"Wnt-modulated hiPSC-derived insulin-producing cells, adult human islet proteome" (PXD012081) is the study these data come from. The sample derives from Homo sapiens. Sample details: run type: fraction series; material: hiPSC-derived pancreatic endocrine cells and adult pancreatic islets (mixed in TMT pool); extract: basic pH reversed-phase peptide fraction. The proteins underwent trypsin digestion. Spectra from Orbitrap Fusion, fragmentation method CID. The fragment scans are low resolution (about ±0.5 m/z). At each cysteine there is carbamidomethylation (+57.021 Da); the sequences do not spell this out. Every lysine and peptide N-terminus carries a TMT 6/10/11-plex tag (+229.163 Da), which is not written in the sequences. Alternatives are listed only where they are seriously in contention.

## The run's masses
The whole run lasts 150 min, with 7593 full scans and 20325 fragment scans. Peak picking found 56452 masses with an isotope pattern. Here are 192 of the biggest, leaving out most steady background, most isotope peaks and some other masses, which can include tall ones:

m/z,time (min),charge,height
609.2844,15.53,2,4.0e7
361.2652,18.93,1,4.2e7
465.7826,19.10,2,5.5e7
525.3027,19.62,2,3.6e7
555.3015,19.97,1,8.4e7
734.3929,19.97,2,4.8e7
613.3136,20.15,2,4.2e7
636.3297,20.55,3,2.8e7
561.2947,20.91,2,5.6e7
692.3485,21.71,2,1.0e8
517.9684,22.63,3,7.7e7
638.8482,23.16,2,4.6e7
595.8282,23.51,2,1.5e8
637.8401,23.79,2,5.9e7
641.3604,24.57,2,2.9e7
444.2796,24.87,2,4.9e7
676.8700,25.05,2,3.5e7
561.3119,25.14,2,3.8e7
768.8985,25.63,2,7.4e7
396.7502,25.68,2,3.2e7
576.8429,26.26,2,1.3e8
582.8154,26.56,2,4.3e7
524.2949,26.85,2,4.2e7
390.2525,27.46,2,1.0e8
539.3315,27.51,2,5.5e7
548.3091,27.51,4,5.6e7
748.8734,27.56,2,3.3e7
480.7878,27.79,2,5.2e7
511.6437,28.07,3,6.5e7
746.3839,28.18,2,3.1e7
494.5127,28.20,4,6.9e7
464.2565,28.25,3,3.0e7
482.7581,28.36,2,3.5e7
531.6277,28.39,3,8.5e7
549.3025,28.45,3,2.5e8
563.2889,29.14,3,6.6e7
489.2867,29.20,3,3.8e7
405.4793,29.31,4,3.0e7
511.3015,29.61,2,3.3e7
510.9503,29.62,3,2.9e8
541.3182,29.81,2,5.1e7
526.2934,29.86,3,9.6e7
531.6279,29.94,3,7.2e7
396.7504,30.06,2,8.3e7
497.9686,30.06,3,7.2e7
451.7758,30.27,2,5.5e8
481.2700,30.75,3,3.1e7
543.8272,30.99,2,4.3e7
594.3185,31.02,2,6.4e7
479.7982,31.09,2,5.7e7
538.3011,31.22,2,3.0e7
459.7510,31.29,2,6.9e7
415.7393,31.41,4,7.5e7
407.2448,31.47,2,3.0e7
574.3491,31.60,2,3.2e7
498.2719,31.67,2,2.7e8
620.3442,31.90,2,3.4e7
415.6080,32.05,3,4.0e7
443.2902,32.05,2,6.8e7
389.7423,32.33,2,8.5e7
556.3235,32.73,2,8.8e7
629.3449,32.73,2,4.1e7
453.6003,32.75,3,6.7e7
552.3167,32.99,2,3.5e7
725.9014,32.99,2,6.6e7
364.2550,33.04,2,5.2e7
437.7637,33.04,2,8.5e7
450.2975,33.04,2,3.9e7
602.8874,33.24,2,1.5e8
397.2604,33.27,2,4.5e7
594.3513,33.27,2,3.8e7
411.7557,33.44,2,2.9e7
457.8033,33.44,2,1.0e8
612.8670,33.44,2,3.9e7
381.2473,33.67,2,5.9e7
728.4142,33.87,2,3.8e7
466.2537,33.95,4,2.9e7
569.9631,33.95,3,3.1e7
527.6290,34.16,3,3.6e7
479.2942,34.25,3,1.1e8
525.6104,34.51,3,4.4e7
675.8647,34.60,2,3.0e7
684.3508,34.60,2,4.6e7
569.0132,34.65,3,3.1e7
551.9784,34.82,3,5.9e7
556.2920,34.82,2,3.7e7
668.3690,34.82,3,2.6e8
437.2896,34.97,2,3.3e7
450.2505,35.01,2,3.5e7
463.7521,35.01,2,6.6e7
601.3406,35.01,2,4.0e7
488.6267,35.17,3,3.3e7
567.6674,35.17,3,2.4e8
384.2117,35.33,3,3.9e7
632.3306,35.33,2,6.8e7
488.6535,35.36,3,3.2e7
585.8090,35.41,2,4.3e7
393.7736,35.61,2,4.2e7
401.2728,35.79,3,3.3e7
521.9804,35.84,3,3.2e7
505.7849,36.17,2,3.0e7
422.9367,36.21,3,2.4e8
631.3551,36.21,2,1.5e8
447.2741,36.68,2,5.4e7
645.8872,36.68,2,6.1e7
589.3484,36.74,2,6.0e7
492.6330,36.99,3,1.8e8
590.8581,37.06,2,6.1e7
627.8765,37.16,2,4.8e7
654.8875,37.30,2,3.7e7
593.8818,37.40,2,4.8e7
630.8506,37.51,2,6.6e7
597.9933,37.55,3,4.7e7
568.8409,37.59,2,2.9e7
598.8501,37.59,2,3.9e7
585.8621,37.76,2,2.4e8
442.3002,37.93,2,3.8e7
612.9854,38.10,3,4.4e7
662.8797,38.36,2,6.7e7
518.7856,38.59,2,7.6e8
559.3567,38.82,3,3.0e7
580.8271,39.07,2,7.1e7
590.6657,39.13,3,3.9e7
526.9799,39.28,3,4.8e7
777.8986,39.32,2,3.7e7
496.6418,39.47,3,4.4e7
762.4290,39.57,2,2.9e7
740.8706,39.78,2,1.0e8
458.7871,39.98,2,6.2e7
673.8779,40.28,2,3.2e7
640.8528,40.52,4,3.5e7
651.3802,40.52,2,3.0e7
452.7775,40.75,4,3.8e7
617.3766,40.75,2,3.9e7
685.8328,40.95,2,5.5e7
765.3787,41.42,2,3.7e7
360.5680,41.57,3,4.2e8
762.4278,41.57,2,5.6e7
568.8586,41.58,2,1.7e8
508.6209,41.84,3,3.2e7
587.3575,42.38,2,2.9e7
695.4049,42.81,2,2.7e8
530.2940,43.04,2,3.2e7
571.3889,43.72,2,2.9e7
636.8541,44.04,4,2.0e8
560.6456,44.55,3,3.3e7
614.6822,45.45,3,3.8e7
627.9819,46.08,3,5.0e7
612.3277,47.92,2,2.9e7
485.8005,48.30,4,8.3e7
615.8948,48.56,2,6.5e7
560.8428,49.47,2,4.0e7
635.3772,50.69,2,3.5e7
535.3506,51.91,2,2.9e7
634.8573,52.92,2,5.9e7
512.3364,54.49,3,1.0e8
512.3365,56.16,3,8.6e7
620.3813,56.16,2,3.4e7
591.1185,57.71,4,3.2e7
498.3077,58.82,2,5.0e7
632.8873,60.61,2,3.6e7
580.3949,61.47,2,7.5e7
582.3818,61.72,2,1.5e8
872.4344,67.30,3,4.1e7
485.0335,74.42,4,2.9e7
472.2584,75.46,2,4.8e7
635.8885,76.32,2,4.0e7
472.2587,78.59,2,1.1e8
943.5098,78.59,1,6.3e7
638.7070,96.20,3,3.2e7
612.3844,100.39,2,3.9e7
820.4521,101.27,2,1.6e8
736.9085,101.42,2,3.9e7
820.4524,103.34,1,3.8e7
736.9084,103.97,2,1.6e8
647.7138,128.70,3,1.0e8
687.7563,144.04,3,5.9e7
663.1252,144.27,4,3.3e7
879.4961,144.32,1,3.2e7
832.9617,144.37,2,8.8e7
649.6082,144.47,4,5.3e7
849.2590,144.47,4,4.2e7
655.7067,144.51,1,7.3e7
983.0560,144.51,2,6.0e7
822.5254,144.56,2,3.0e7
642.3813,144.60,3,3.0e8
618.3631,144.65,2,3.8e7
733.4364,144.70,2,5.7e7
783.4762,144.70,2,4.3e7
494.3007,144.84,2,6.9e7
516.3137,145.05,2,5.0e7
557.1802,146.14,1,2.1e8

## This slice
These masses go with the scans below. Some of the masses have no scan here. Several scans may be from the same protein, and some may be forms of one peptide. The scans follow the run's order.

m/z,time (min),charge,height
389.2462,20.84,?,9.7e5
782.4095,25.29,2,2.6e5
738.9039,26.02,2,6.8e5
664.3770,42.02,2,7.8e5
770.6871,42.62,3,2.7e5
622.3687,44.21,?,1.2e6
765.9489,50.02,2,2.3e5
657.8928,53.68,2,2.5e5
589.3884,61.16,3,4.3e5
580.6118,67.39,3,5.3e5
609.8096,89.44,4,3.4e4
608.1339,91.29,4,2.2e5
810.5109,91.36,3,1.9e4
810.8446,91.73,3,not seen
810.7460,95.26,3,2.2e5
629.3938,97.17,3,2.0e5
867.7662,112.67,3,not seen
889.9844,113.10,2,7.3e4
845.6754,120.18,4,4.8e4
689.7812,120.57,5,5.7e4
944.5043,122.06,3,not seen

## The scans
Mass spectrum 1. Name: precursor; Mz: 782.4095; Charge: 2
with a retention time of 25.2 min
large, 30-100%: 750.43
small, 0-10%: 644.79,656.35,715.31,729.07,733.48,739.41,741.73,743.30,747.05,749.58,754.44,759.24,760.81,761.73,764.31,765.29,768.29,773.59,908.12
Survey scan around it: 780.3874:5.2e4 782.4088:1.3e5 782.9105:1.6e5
Matched peaks: none made
Candidate sequences:
1) AQNISSNANM(+15.99)LR [low, 60%]
Protein: Cytoskeleton-associated protein 5 (CKAP5, Q14008), if the peptide is right

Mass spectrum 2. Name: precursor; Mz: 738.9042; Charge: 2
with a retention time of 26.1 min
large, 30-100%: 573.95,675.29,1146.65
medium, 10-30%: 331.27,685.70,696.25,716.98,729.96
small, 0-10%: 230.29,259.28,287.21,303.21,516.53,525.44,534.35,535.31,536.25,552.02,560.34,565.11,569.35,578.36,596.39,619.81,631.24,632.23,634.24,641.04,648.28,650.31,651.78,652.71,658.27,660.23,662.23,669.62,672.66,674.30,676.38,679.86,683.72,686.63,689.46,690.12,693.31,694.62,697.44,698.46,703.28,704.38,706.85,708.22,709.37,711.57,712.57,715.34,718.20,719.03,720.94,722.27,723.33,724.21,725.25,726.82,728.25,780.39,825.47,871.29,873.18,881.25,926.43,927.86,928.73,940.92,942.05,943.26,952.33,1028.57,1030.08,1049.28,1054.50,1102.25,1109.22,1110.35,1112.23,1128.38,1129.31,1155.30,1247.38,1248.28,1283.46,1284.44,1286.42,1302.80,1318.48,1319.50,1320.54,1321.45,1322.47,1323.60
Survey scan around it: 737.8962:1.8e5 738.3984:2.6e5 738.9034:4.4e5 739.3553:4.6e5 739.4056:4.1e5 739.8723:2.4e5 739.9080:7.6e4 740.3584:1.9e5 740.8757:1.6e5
Matched peaks:
- 1049.28: y9
- 1146.65: y10 +P
- 573.95: y10(2+)
- 331.27: b1 +T
- 596.39: b4 +PPA
- 825.47: b6 +TQ
- 1054.50: b8 +TQ
- 1302.80: b10 +TF
- 534.35: y4-NH3
- 303.21: a1
- 729.96: precursor-H2O(2+)
Candidate sequences:
1) TPPATQTQTFR [very high, 99%]
Protein: Zinc finger protein 618 (ZNF618, Q5T7W0)

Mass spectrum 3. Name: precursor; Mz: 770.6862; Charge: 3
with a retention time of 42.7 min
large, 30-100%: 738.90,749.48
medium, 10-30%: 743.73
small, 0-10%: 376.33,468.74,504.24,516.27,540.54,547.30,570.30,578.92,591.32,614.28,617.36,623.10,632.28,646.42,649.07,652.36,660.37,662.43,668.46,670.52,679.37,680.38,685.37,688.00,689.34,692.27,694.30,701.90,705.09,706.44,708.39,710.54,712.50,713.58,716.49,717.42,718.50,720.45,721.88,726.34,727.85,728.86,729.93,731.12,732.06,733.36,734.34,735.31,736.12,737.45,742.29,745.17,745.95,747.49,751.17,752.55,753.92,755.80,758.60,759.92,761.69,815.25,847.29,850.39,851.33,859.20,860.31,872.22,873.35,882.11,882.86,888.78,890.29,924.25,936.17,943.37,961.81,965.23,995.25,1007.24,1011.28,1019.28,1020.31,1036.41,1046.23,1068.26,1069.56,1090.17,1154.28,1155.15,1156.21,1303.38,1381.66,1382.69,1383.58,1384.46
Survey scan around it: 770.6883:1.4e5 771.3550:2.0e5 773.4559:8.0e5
Matched peaks:
- 859.20: y7
- 1019.28: y8 +C
- 1156.21: y9 +H
- 752.55: y12(2+) +EAF
- 1007.24: b7
- 1154.28: b8 +F
- 726.34: b10(2+) +HC
- 1068.26: b16(2+)
- 743.73: y12-NH3(2+) or y12-H2O(2+)
- 860.31: y7 iso1
- 1020.31: y8 iso1
- 1155.15: b8 iso1
Candidate sequences:
1) DSDLM(+15.99)EAFHCNQTQVNR [very high, 99%]
Protein: Cell cycle checkpoint protein RAD1 (RAD1, O60671)

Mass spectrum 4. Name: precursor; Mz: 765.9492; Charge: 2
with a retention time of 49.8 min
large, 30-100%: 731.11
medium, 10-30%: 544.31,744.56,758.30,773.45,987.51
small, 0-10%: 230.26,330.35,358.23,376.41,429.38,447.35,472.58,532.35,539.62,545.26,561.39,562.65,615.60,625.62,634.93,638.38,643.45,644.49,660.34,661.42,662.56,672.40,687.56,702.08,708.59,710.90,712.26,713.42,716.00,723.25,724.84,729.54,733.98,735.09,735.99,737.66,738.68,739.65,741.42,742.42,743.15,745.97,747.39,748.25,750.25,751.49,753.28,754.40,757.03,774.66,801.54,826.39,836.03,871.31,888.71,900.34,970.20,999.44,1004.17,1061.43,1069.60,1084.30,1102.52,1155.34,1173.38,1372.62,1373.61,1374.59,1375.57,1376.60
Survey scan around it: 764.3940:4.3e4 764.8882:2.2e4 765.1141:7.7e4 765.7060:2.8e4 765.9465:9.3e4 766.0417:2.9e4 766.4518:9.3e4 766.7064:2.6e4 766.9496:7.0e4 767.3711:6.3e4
Matched peaks:
- 376.41: y1 +K
- 447.35: y2 +A
- 561.39: y3 +N
- 660.34: y4 +V
- 773.45: y5 +L
- 888.71: y6 +N(+0.98)
- 987.51: y7 +V
- 1102.52: y8 +D
- 544.31: b3 +QAD
- 758.30: b5 +VN(+0.98)
- 741.42: b5-NH3
- 757.03: precursor-H2O(2+)
- 545.26: b3 iso1
- 661.42: y4 iso1
Candidate sequences:
1) QADVN(+0.98)LVNAK [very high, 99%]
Protein: D-3-phosphoglycerate dehydrogenase (PHGDH, O43175)

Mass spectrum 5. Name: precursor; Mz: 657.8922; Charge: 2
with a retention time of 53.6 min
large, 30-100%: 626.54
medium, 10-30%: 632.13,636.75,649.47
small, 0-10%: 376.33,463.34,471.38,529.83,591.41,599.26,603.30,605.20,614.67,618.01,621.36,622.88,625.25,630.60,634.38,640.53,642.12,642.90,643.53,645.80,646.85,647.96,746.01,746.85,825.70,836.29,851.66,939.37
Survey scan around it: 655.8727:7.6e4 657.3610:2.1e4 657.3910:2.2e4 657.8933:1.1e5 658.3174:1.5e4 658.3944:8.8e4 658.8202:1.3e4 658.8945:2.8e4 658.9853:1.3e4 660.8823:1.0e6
Matched peaks: none made
Candidate sequences:
1) M(+15.99)LLLQPQAR [high, 90%]
Protein: Semaphorin-4B (SEMA4B, Q9NPR2)

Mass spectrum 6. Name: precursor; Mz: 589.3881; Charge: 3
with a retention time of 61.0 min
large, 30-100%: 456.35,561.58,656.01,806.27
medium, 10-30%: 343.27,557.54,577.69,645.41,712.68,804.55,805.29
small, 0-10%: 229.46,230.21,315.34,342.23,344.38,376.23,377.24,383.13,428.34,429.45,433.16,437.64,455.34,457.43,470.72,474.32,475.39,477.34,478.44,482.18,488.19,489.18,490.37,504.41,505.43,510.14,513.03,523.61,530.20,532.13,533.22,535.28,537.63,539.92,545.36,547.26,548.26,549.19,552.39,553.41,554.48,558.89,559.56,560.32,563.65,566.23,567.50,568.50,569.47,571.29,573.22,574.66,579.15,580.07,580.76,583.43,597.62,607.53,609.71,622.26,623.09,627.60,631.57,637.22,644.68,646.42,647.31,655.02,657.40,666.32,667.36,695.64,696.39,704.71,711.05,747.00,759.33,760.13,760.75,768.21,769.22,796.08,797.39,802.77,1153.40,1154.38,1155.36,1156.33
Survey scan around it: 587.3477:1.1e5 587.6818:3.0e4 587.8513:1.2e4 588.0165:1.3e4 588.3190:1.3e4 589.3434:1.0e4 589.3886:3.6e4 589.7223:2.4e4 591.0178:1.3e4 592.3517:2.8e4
Matched peaks:
- 376.23: y1 +K
- 477.34: y2 +T
- 645.41: y4 +PA
- 558.89: y6(2+) +KN
- 607.53: y7(2+) +P
- 656.01: y8(2+) +P
- 712.68: y9(2+) +L
- 343.27: b1 +L
- 456.35: b2 +L
- 553.41: b3 +P
- 504.41: b5(2+) +PK
- 561.58: b6(2+) +N
- 315.34: a1
- 428.34: a2
- 583.43: precursor-H2O(3+)
- 457.43: b2 iso1
- 478.44: y2 iso1
- 646.42: y4 iso1
Candidate sequences:
1) LLPPKNPATK [very high, 99%]
Protein: Copine-3 (CPNE3, O75131)

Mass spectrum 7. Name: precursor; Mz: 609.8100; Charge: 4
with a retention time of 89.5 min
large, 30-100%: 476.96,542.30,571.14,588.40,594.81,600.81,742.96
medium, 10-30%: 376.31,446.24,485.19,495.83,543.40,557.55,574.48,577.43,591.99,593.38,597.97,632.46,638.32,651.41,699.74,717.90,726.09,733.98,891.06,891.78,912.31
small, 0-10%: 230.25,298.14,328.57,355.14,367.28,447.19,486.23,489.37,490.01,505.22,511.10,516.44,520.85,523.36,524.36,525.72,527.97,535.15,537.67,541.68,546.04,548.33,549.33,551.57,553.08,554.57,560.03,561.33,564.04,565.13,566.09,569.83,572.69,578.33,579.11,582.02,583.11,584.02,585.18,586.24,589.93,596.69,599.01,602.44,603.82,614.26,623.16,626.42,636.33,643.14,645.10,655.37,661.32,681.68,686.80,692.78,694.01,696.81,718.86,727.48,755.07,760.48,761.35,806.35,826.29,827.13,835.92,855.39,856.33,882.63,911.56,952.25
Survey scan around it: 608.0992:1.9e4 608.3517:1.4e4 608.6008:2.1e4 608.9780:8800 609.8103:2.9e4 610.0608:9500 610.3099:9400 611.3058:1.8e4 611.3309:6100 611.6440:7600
Matched peaks:
- 485.19: y3 +YFR
- 542.30: y4 +G
- 655.37: y5 +L
- 855.39: y7 +EA
- 476.96: y8(2+) +P
- 912.31: y16(2+)
- 446.24: b2 +SE
- 614.26: b4 +PA
- 574.48: b9(2+)
- 742.96: b12(2+) +HLS
- 495.83: b12(3+)
- 571.14: b14(3+) +PE
- 891.78: b15(2+) +A
- 594.81: b15(3+)
- 638.32: y5-NH3
- 733.98: b12-H2O(2+)
- 632.46: b16(3+) or y17(3+)
- 447.19: b2 iso1
- 486.23: y3 iso1
Candidate sequences:
1) SEPAPDSHPHLSPEALGYFR [very high, 99%]
Protein: Nucleolar protein 9 (NOP9, Q86U38)

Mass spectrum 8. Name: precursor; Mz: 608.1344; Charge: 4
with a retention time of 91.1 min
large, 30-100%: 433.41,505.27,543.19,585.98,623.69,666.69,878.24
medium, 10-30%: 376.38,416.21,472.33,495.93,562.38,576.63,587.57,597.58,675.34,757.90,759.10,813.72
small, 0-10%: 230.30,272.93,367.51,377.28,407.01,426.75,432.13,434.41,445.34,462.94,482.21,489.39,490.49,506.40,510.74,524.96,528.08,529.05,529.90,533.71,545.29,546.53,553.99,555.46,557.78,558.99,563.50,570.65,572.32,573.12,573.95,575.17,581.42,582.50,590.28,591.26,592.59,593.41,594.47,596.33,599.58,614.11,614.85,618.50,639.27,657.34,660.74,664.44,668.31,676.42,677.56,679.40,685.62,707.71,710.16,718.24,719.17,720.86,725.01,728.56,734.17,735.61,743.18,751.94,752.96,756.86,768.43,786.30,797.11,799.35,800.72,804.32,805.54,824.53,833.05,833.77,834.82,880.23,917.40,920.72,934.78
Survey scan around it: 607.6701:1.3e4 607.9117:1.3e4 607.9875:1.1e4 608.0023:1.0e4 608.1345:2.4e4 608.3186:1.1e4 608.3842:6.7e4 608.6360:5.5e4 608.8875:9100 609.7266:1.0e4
Matched peaks:
- 376.38: y1 +K
- 433.41: y2 +G
- 562.38: y3 +E
- 675.34: y4 +L
- 804.32: y5 +E
- 707.71: b7(2+)
- 472.33: b7(3+)
- 756.86: b8(2+) +V
- 505.27: b8(3+)
- 813.72: b9(2+) +L
- 878.24: b10(2+) +E
- 585.98: b10(3+)
- 666.69: b12(3+) +LE
- 685.62: b13(3+) +G
- 416.21: y2-NH3
- 623.69: b5(2+) or b11(3+)
- 377.28: y1 iso1
- 434.41: y2 iso1
- 563.50: y3 iso1
- 676.42: y4 iso1
Candidate sequences:
1) ATKKEPAVLELEGK [very high, 99%]
Protein: Adenylyl cyclase-associated protein 1 (CAP1, Q01518)

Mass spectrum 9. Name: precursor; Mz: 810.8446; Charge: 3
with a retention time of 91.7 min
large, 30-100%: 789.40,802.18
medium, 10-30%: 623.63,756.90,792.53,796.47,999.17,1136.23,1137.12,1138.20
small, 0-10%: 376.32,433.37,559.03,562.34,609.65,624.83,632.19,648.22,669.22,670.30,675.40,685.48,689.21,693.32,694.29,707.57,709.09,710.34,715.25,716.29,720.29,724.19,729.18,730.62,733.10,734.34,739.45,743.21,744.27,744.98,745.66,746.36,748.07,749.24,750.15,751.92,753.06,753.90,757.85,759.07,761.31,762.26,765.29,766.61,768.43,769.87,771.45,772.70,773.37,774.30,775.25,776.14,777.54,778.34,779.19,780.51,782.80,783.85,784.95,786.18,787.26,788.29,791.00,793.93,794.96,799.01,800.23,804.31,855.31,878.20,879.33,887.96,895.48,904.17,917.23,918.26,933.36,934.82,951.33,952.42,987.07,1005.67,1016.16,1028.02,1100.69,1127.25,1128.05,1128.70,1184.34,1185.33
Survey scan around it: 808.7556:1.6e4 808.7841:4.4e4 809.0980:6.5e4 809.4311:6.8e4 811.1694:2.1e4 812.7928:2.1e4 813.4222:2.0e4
Matched peaks:
- 376.32: y1 +K
- 433.37: y2 +G
- 562.34: y3 +E
- 675.40: y4 +L
- 707.57: b7(2+)
- 756.90: b8(2+) +V
- 878.20: b10(2+) +LE
- 999.17: b12(2+) +LE
- 623.63: b5(2+) or b11(3+)
Candidate sequences:
1) ATKKEPAVLELEGK with an M+1 precursor [high, 90%]
Protein: Adenylyl cyclase-associated protein 1 (CAP1, Q01518)

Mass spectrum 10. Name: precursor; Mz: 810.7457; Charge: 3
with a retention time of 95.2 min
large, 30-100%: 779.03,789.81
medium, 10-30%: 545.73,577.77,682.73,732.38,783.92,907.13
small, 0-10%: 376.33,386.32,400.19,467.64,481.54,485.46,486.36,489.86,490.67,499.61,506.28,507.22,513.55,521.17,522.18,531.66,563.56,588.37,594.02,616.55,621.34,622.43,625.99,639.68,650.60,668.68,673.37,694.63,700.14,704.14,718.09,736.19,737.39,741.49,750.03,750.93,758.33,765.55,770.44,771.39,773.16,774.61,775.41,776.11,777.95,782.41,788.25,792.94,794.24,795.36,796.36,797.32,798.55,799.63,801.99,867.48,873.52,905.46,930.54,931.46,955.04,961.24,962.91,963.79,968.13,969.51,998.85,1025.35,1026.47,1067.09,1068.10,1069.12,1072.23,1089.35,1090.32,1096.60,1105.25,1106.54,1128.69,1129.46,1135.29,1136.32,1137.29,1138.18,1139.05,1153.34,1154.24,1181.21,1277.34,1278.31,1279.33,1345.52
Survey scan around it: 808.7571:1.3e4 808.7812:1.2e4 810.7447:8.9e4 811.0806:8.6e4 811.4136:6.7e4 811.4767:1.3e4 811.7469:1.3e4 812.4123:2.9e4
Matched peaks:
- 506.28: y4
- 736.19: y6 +DD
- 968.13: y8 +TM
- 1277.34: y11 +PLV
- 577.77: b6(2+)
- 682.73: b8(2+) +PL
- 732.38: b9(2+) +V
- 782.41: b10(2+) +T
- 905.46: b12(2+) +MD
- 962.91: b13(2+) +D
- 718.09: y6-H2O
- 507.22: y4 iso1
- 737.39: y6 iso1
- 1278.31: y11 iso1
Candidate sequences:
1) KAM(+15.99)GYQPLVTMDDAMER [very high, 99%]
Protein: Sterol-4-alpha-carboxylate 3-dehydrogenase, decarboxylating (NSDHL, Q15738)

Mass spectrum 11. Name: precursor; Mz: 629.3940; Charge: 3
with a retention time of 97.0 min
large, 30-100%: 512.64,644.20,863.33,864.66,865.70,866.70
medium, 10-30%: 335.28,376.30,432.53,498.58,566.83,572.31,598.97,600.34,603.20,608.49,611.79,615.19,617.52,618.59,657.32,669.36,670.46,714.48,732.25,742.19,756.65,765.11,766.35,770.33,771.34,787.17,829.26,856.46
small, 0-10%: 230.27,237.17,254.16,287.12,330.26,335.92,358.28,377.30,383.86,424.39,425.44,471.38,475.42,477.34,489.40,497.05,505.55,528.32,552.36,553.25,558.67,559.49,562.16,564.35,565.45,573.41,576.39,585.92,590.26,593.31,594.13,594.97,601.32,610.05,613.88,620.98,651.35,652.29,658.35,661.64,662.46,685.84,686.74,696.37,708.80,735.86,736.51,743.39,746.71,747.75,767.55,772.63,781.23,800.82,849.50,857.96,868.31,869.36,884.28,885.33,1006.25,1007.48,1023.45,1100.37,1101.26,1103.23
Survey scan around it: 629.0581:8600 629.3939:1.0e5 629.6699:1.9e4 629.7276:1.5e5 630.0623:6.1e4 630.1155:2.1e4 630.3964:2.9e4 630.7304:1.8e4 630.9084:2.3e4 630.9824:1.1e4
Matched peaks:
- 376.30: y1 +K
- 475.42: y2 +V
- 572.31: y3 +P
- 669.36: y4 +P
- 335.28: y4(2+)
- 863.33: y6 +PP
- 432.53: y6(2+)
- 615.19: y9(2+) +LPR
- 644.20: y10(2+) +G
- 708.80: y11(2+) +E
- 765.11: y12(2+) +L
- 287.12: b1 +G
- 471.38: b3 +AL
- 600.34: b4 +E
- 657.32: b5 +G
- 770.33: b6 +L
- 1023.45: b8 +PR
- 512.64: b8(2+)
- 377.30: y1 iso1
- 573.41: y3 iso1
- 601.32: b4 iso1
- 658.35: b5 iso1
- 670.46: y4 iso1
- 771.34: b6 iso1
Candidate sequences:
1) GALEGLPRPPPPVK [very high, 99%]
Protein: Xaa-Arg dipeptidase (PM20D2, Q8IYS1)

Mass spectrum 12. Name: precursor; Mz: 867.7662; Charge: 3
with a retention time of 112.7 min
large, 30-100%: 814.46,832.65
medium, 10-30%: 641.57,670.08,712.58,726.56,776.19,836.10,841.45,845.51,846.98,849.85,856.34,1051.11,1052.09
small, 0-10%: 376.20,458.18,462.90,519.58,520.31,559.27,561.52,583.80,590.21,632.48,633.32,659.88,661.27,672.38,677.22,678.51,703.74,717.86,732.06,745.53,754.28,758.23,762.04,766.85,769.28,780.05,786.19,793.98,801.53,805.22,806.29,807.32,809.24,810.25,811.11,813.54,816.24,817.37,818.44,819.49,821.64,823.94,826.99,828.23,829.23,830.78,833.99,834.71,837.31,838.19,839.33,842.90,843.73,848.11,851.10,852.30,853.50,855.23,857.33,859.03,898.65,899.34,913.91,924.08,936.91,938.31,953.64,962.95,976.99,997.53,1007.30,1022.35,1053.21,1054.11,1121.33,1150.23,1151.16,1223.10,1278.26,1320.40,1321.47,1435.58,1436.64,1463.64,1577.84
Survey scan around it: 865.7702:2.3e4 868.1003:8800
Matched peaks:
- 590.21: y5
- 677.22: y6 +S
- 806.29: y7 +E
- 1051.11: y9 +NM
- 1150.23: y10 +V
- 1435.58: y13 +DGL
- 839.33: y15(2+) +NQ
- 809.24: b5
- 641.57: b9(2+)
- 670.08: b10(2+) +G
- 726.56: b11(2+) +L
- 776.19: b12(2+) +V
- 832.65: b13(2+) +N
- 810.25: b5 iso1
- 1151.16: y10 iso1
- 1436.64: y13 iso1
Candidate sequences:
1) LSELHDNQDGLVNMESLNSTR [very high, 99%]
Protein: Protein FAM13A (FAM13A, O94988)

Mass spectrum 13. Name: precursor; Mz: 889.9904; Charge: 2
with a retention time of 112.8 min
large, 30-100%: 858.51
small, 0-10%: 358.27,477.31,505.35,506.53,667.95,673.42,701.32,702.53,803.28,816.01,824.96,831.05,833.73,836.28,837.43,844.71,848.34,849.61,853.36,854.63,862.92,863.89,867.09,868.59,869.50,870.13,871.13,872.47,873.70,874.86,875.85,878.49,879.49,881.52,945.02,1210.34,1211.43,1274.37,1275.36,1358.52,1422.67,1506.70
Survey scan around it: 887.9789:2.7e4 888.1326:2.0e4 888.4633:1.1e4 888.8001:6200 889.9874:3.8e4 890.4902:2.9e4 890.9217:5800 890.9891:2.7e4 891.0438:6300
Matched peaks:
- 358.27: b1 +Q
- 505.35: b2 +F
- 702.53: y12-H2O(2+)
Candidate sequences:
1) QFPVM(+15.99)TEAITQIR [low, 60%]
Protein: Acyl-CoA dehydrogenase family member 10 (ACAD10, Q6JQN1), if the peptide is right

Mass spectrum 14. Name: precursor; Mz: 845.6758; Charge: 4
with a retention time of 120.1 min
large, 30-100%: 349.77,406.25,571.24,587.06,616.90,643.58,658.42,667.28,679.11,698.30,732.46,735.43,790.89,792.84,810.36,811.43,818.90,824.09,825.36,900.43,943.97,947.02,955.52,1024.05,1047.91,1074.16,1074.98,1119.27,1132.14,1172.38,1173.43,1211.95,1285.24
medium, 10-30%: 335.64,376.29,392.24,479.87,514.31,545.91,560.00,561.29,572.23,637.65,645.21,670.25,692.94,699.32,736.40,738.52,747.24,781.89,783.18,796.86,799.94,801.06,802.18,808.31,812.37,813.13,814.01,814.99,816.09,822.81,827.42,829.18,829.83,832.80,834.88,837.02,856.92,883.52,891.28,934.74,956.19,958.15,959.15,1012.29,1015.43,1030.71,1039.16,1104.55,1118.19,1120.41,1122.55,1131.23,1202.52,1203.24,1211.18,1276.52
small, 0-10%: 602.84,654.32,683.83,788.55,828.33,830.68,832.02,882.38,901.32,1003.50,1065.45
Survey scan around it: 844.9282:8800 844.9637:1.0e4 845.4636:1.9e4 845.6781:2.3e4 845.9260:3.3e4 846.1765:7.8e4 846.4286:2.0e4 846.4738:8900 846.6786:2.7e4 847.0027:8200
Matched peaks:
- 825.36: y5
- 1172.38: y8 +PSY
- 799.94: y12(2+)
- 856.92: y13(2+) +N
- 900.43: y14(2+) +S
- 943.97: y15(2+) +S
- 1024.05: y16(2+) +C
- 1074.98: y17(2+) +T
- 1211.95: y19(2+) +CN
- 1285.24: y20(2+) +F
- 561.29: b3 +NCG
- 698.30: b4 +H
- 349.77: b4(2+)
- 406.25: b5(2+) +I
- 479.87: b6(2+) +F
- 616.90: b8(2+) +CN
- 667.28: b9(2+) +T
- 747.24: b10(2+) +C
- 891.28: b13(2+) +SSN
- 1012.29: b15(2+) +EL
- 1047.91: b16(2+) +A
- 1104.55: b17(2+) +L
- 699.32: b4 iso1
- 1173.43: y8 iso1
Candidate sequences:
1) NCGHIFCNTCSSNELALPSYPKPVR [very high, 99%]
Protein: RUN and FYVE domain-containing protein 1 (RUFY1, Q96T51)

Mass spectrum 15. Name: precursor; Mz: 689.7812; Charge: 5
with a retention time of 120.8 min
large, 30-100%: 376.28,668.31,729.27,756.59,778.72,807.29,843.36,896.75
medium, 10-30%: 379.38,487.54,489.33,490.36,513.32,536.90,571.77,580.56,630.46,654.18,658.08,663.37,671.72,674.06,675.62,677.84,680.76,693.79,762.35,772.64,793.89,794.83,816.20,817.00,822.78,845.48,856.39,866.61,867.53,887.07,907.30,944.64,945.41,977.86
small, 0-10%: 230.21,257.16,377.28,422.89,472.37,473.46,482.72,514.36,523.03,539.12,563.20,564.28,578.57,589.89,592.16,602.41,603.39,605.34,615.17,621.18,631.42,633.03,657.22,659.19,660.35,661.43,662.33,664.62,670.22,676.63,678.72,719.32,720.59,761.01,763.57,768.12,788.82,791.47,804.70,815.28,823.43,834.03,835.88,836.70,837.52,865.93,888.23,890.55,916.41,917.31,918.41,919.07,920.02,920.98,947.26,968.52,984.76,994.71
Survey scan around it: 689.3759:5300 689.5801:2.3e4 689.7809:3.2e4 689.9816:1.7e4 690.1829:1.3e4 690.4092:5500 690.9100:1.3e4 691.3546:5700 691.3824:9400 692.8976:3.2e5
Matched peaks:
- 376.28: y1 +K
- 513.32: y2 +H
- 660.35: y3 +F
- 379.38: y4(2+) +P
- 578.57: y12(3+)
- 994.71: y15(2+) +VGV
- 487.54: b4(2+)
- 536.90: b5(2+) +V
- 580.56: b6(2+) +S
- 778.72: b10(2+)
- 807.29: b11(2+) +G
- 856.39: b12(2+) +V
- 907.30: b13(2+) +T
- 843.36: b19(3+)
- 896.75: b20(3+) +C
- 377.28: y1 iso1
- 514.36: y2 iso1
Candidate sequences:
1) QKEEVSPEAVGVTSQRPVFCPFHK with an M+1 precursor [very high, 98%]
Protein: Transcription intermediary factor 1-alpha (TRIM24, O15164)

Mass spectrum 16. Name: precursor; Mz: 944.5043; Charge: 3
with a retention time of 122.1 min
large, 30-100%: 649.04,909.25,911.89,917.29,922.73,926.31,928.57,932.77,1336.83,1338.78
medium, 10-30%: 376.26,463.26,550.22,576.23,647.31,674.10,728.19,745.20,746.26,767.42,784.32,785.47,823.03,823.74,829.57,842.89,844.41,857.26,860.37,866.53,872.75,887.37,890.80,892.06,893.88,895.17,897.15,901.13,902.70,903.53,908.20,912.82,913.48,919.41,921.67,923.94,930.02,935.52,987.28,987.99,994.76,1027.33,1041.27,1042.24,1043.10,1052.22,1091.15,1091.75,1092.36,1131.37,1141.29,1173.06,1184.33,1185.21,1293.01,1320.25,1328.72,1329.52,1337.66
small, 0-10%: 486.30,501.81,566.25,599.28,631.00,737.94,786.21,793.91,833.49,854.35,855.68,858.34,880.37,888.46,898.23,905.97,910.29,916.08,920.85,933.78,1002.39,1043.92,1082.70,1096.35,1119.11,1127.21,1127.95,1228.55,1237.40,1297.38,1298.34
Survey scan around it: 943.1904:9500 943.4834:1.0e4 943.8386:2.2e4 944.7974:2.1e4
Matched peaks:
- 1052.22: y18(2+)
- 1173.06: y20(2+) +LE
- 1237.40: y21(2+) +Q
- 486.30: b2 +QQ
- 599.28: b3 +L
- 928.57: b6 +EEA
- 1328.72: b21(2+)
- 793.91: y13-H2O(2+)
Candidate sequences:
1) QQLEEALNASQEEEGSLAAAKR with an M+1 precursor [very high, 98%]
Protein: Cingulin (CGN, Q9P2M7)

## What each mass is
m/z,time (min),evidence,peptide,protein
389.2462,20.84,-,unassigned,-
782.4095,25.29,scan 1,AQNISSNANM(+15.99)LR (uncertain),"CKAP5, if the peptide is right"
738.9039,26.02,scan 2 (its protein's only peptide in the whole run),TPPATQTQTFR,ZNF618 (rests on one peptide)
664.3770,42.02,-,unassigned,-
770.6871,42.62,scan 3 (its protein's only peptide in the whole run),DSDLM(+15.99)EAFHCNQTQVNR,RAD1 (rests on one peptide)
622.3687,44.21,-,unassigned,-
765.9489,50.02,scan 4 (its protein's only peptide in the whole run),QADVN(+0.98)LVNAK,PHGDH (rests on one peptide)
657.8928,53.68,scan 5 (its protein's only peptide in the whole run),M(+15.99)LLLQPQAR,SEMA4B (rests on one peptide)
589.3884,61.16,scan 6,LLPPKNPATK,CPNE3
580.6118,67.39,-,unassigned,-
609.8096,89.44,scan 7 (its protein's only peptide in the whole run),SEPAPDSHPHLSPEALGYFR,NOP9 (rests on one peptide)
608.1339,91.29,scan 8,ATKKEPAVLELEGK,CAP1
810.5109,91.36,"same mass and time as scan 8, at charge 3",ATKKEPAVLELEGK,CAP1
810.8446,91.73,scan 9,ATKKEPAVLELEGK with an M+1 precursor,CAP1
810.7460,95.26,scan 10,KAM(+15.99)GYQPLVTMDDAMER,NSDHL
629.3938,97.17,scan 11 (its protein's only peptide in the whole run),GALEGLPRPPPPVK,PM20D2 (rests on one peptide)
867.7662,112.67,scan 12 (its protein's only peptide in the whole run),LSELHDNQDGLVNMESLNSTR,FAM13A (rests on one peptide)
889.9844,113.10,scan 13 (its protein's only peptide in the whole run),QFPVM(+15.99)TEAITQIR (uncertain),"ACAD10, if the peptide is right (rests on one peptide)"
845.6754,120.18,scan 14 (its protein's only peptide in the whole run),NCGHIFCNTCSSNELALPSYPKPVR,RUFY1 (rests on one peptide)
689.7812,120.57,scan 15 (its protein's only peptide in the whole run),QKEEVSPEAVGVTSQRPVFCPFHK with an M+1 precursor,TRIM24 (rests on one peptide)
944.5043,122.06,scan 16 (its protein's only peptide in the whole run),QQLEEALNASQEEEGSLAAAKR with an M+1 precursor,CGN (rests on one peptide)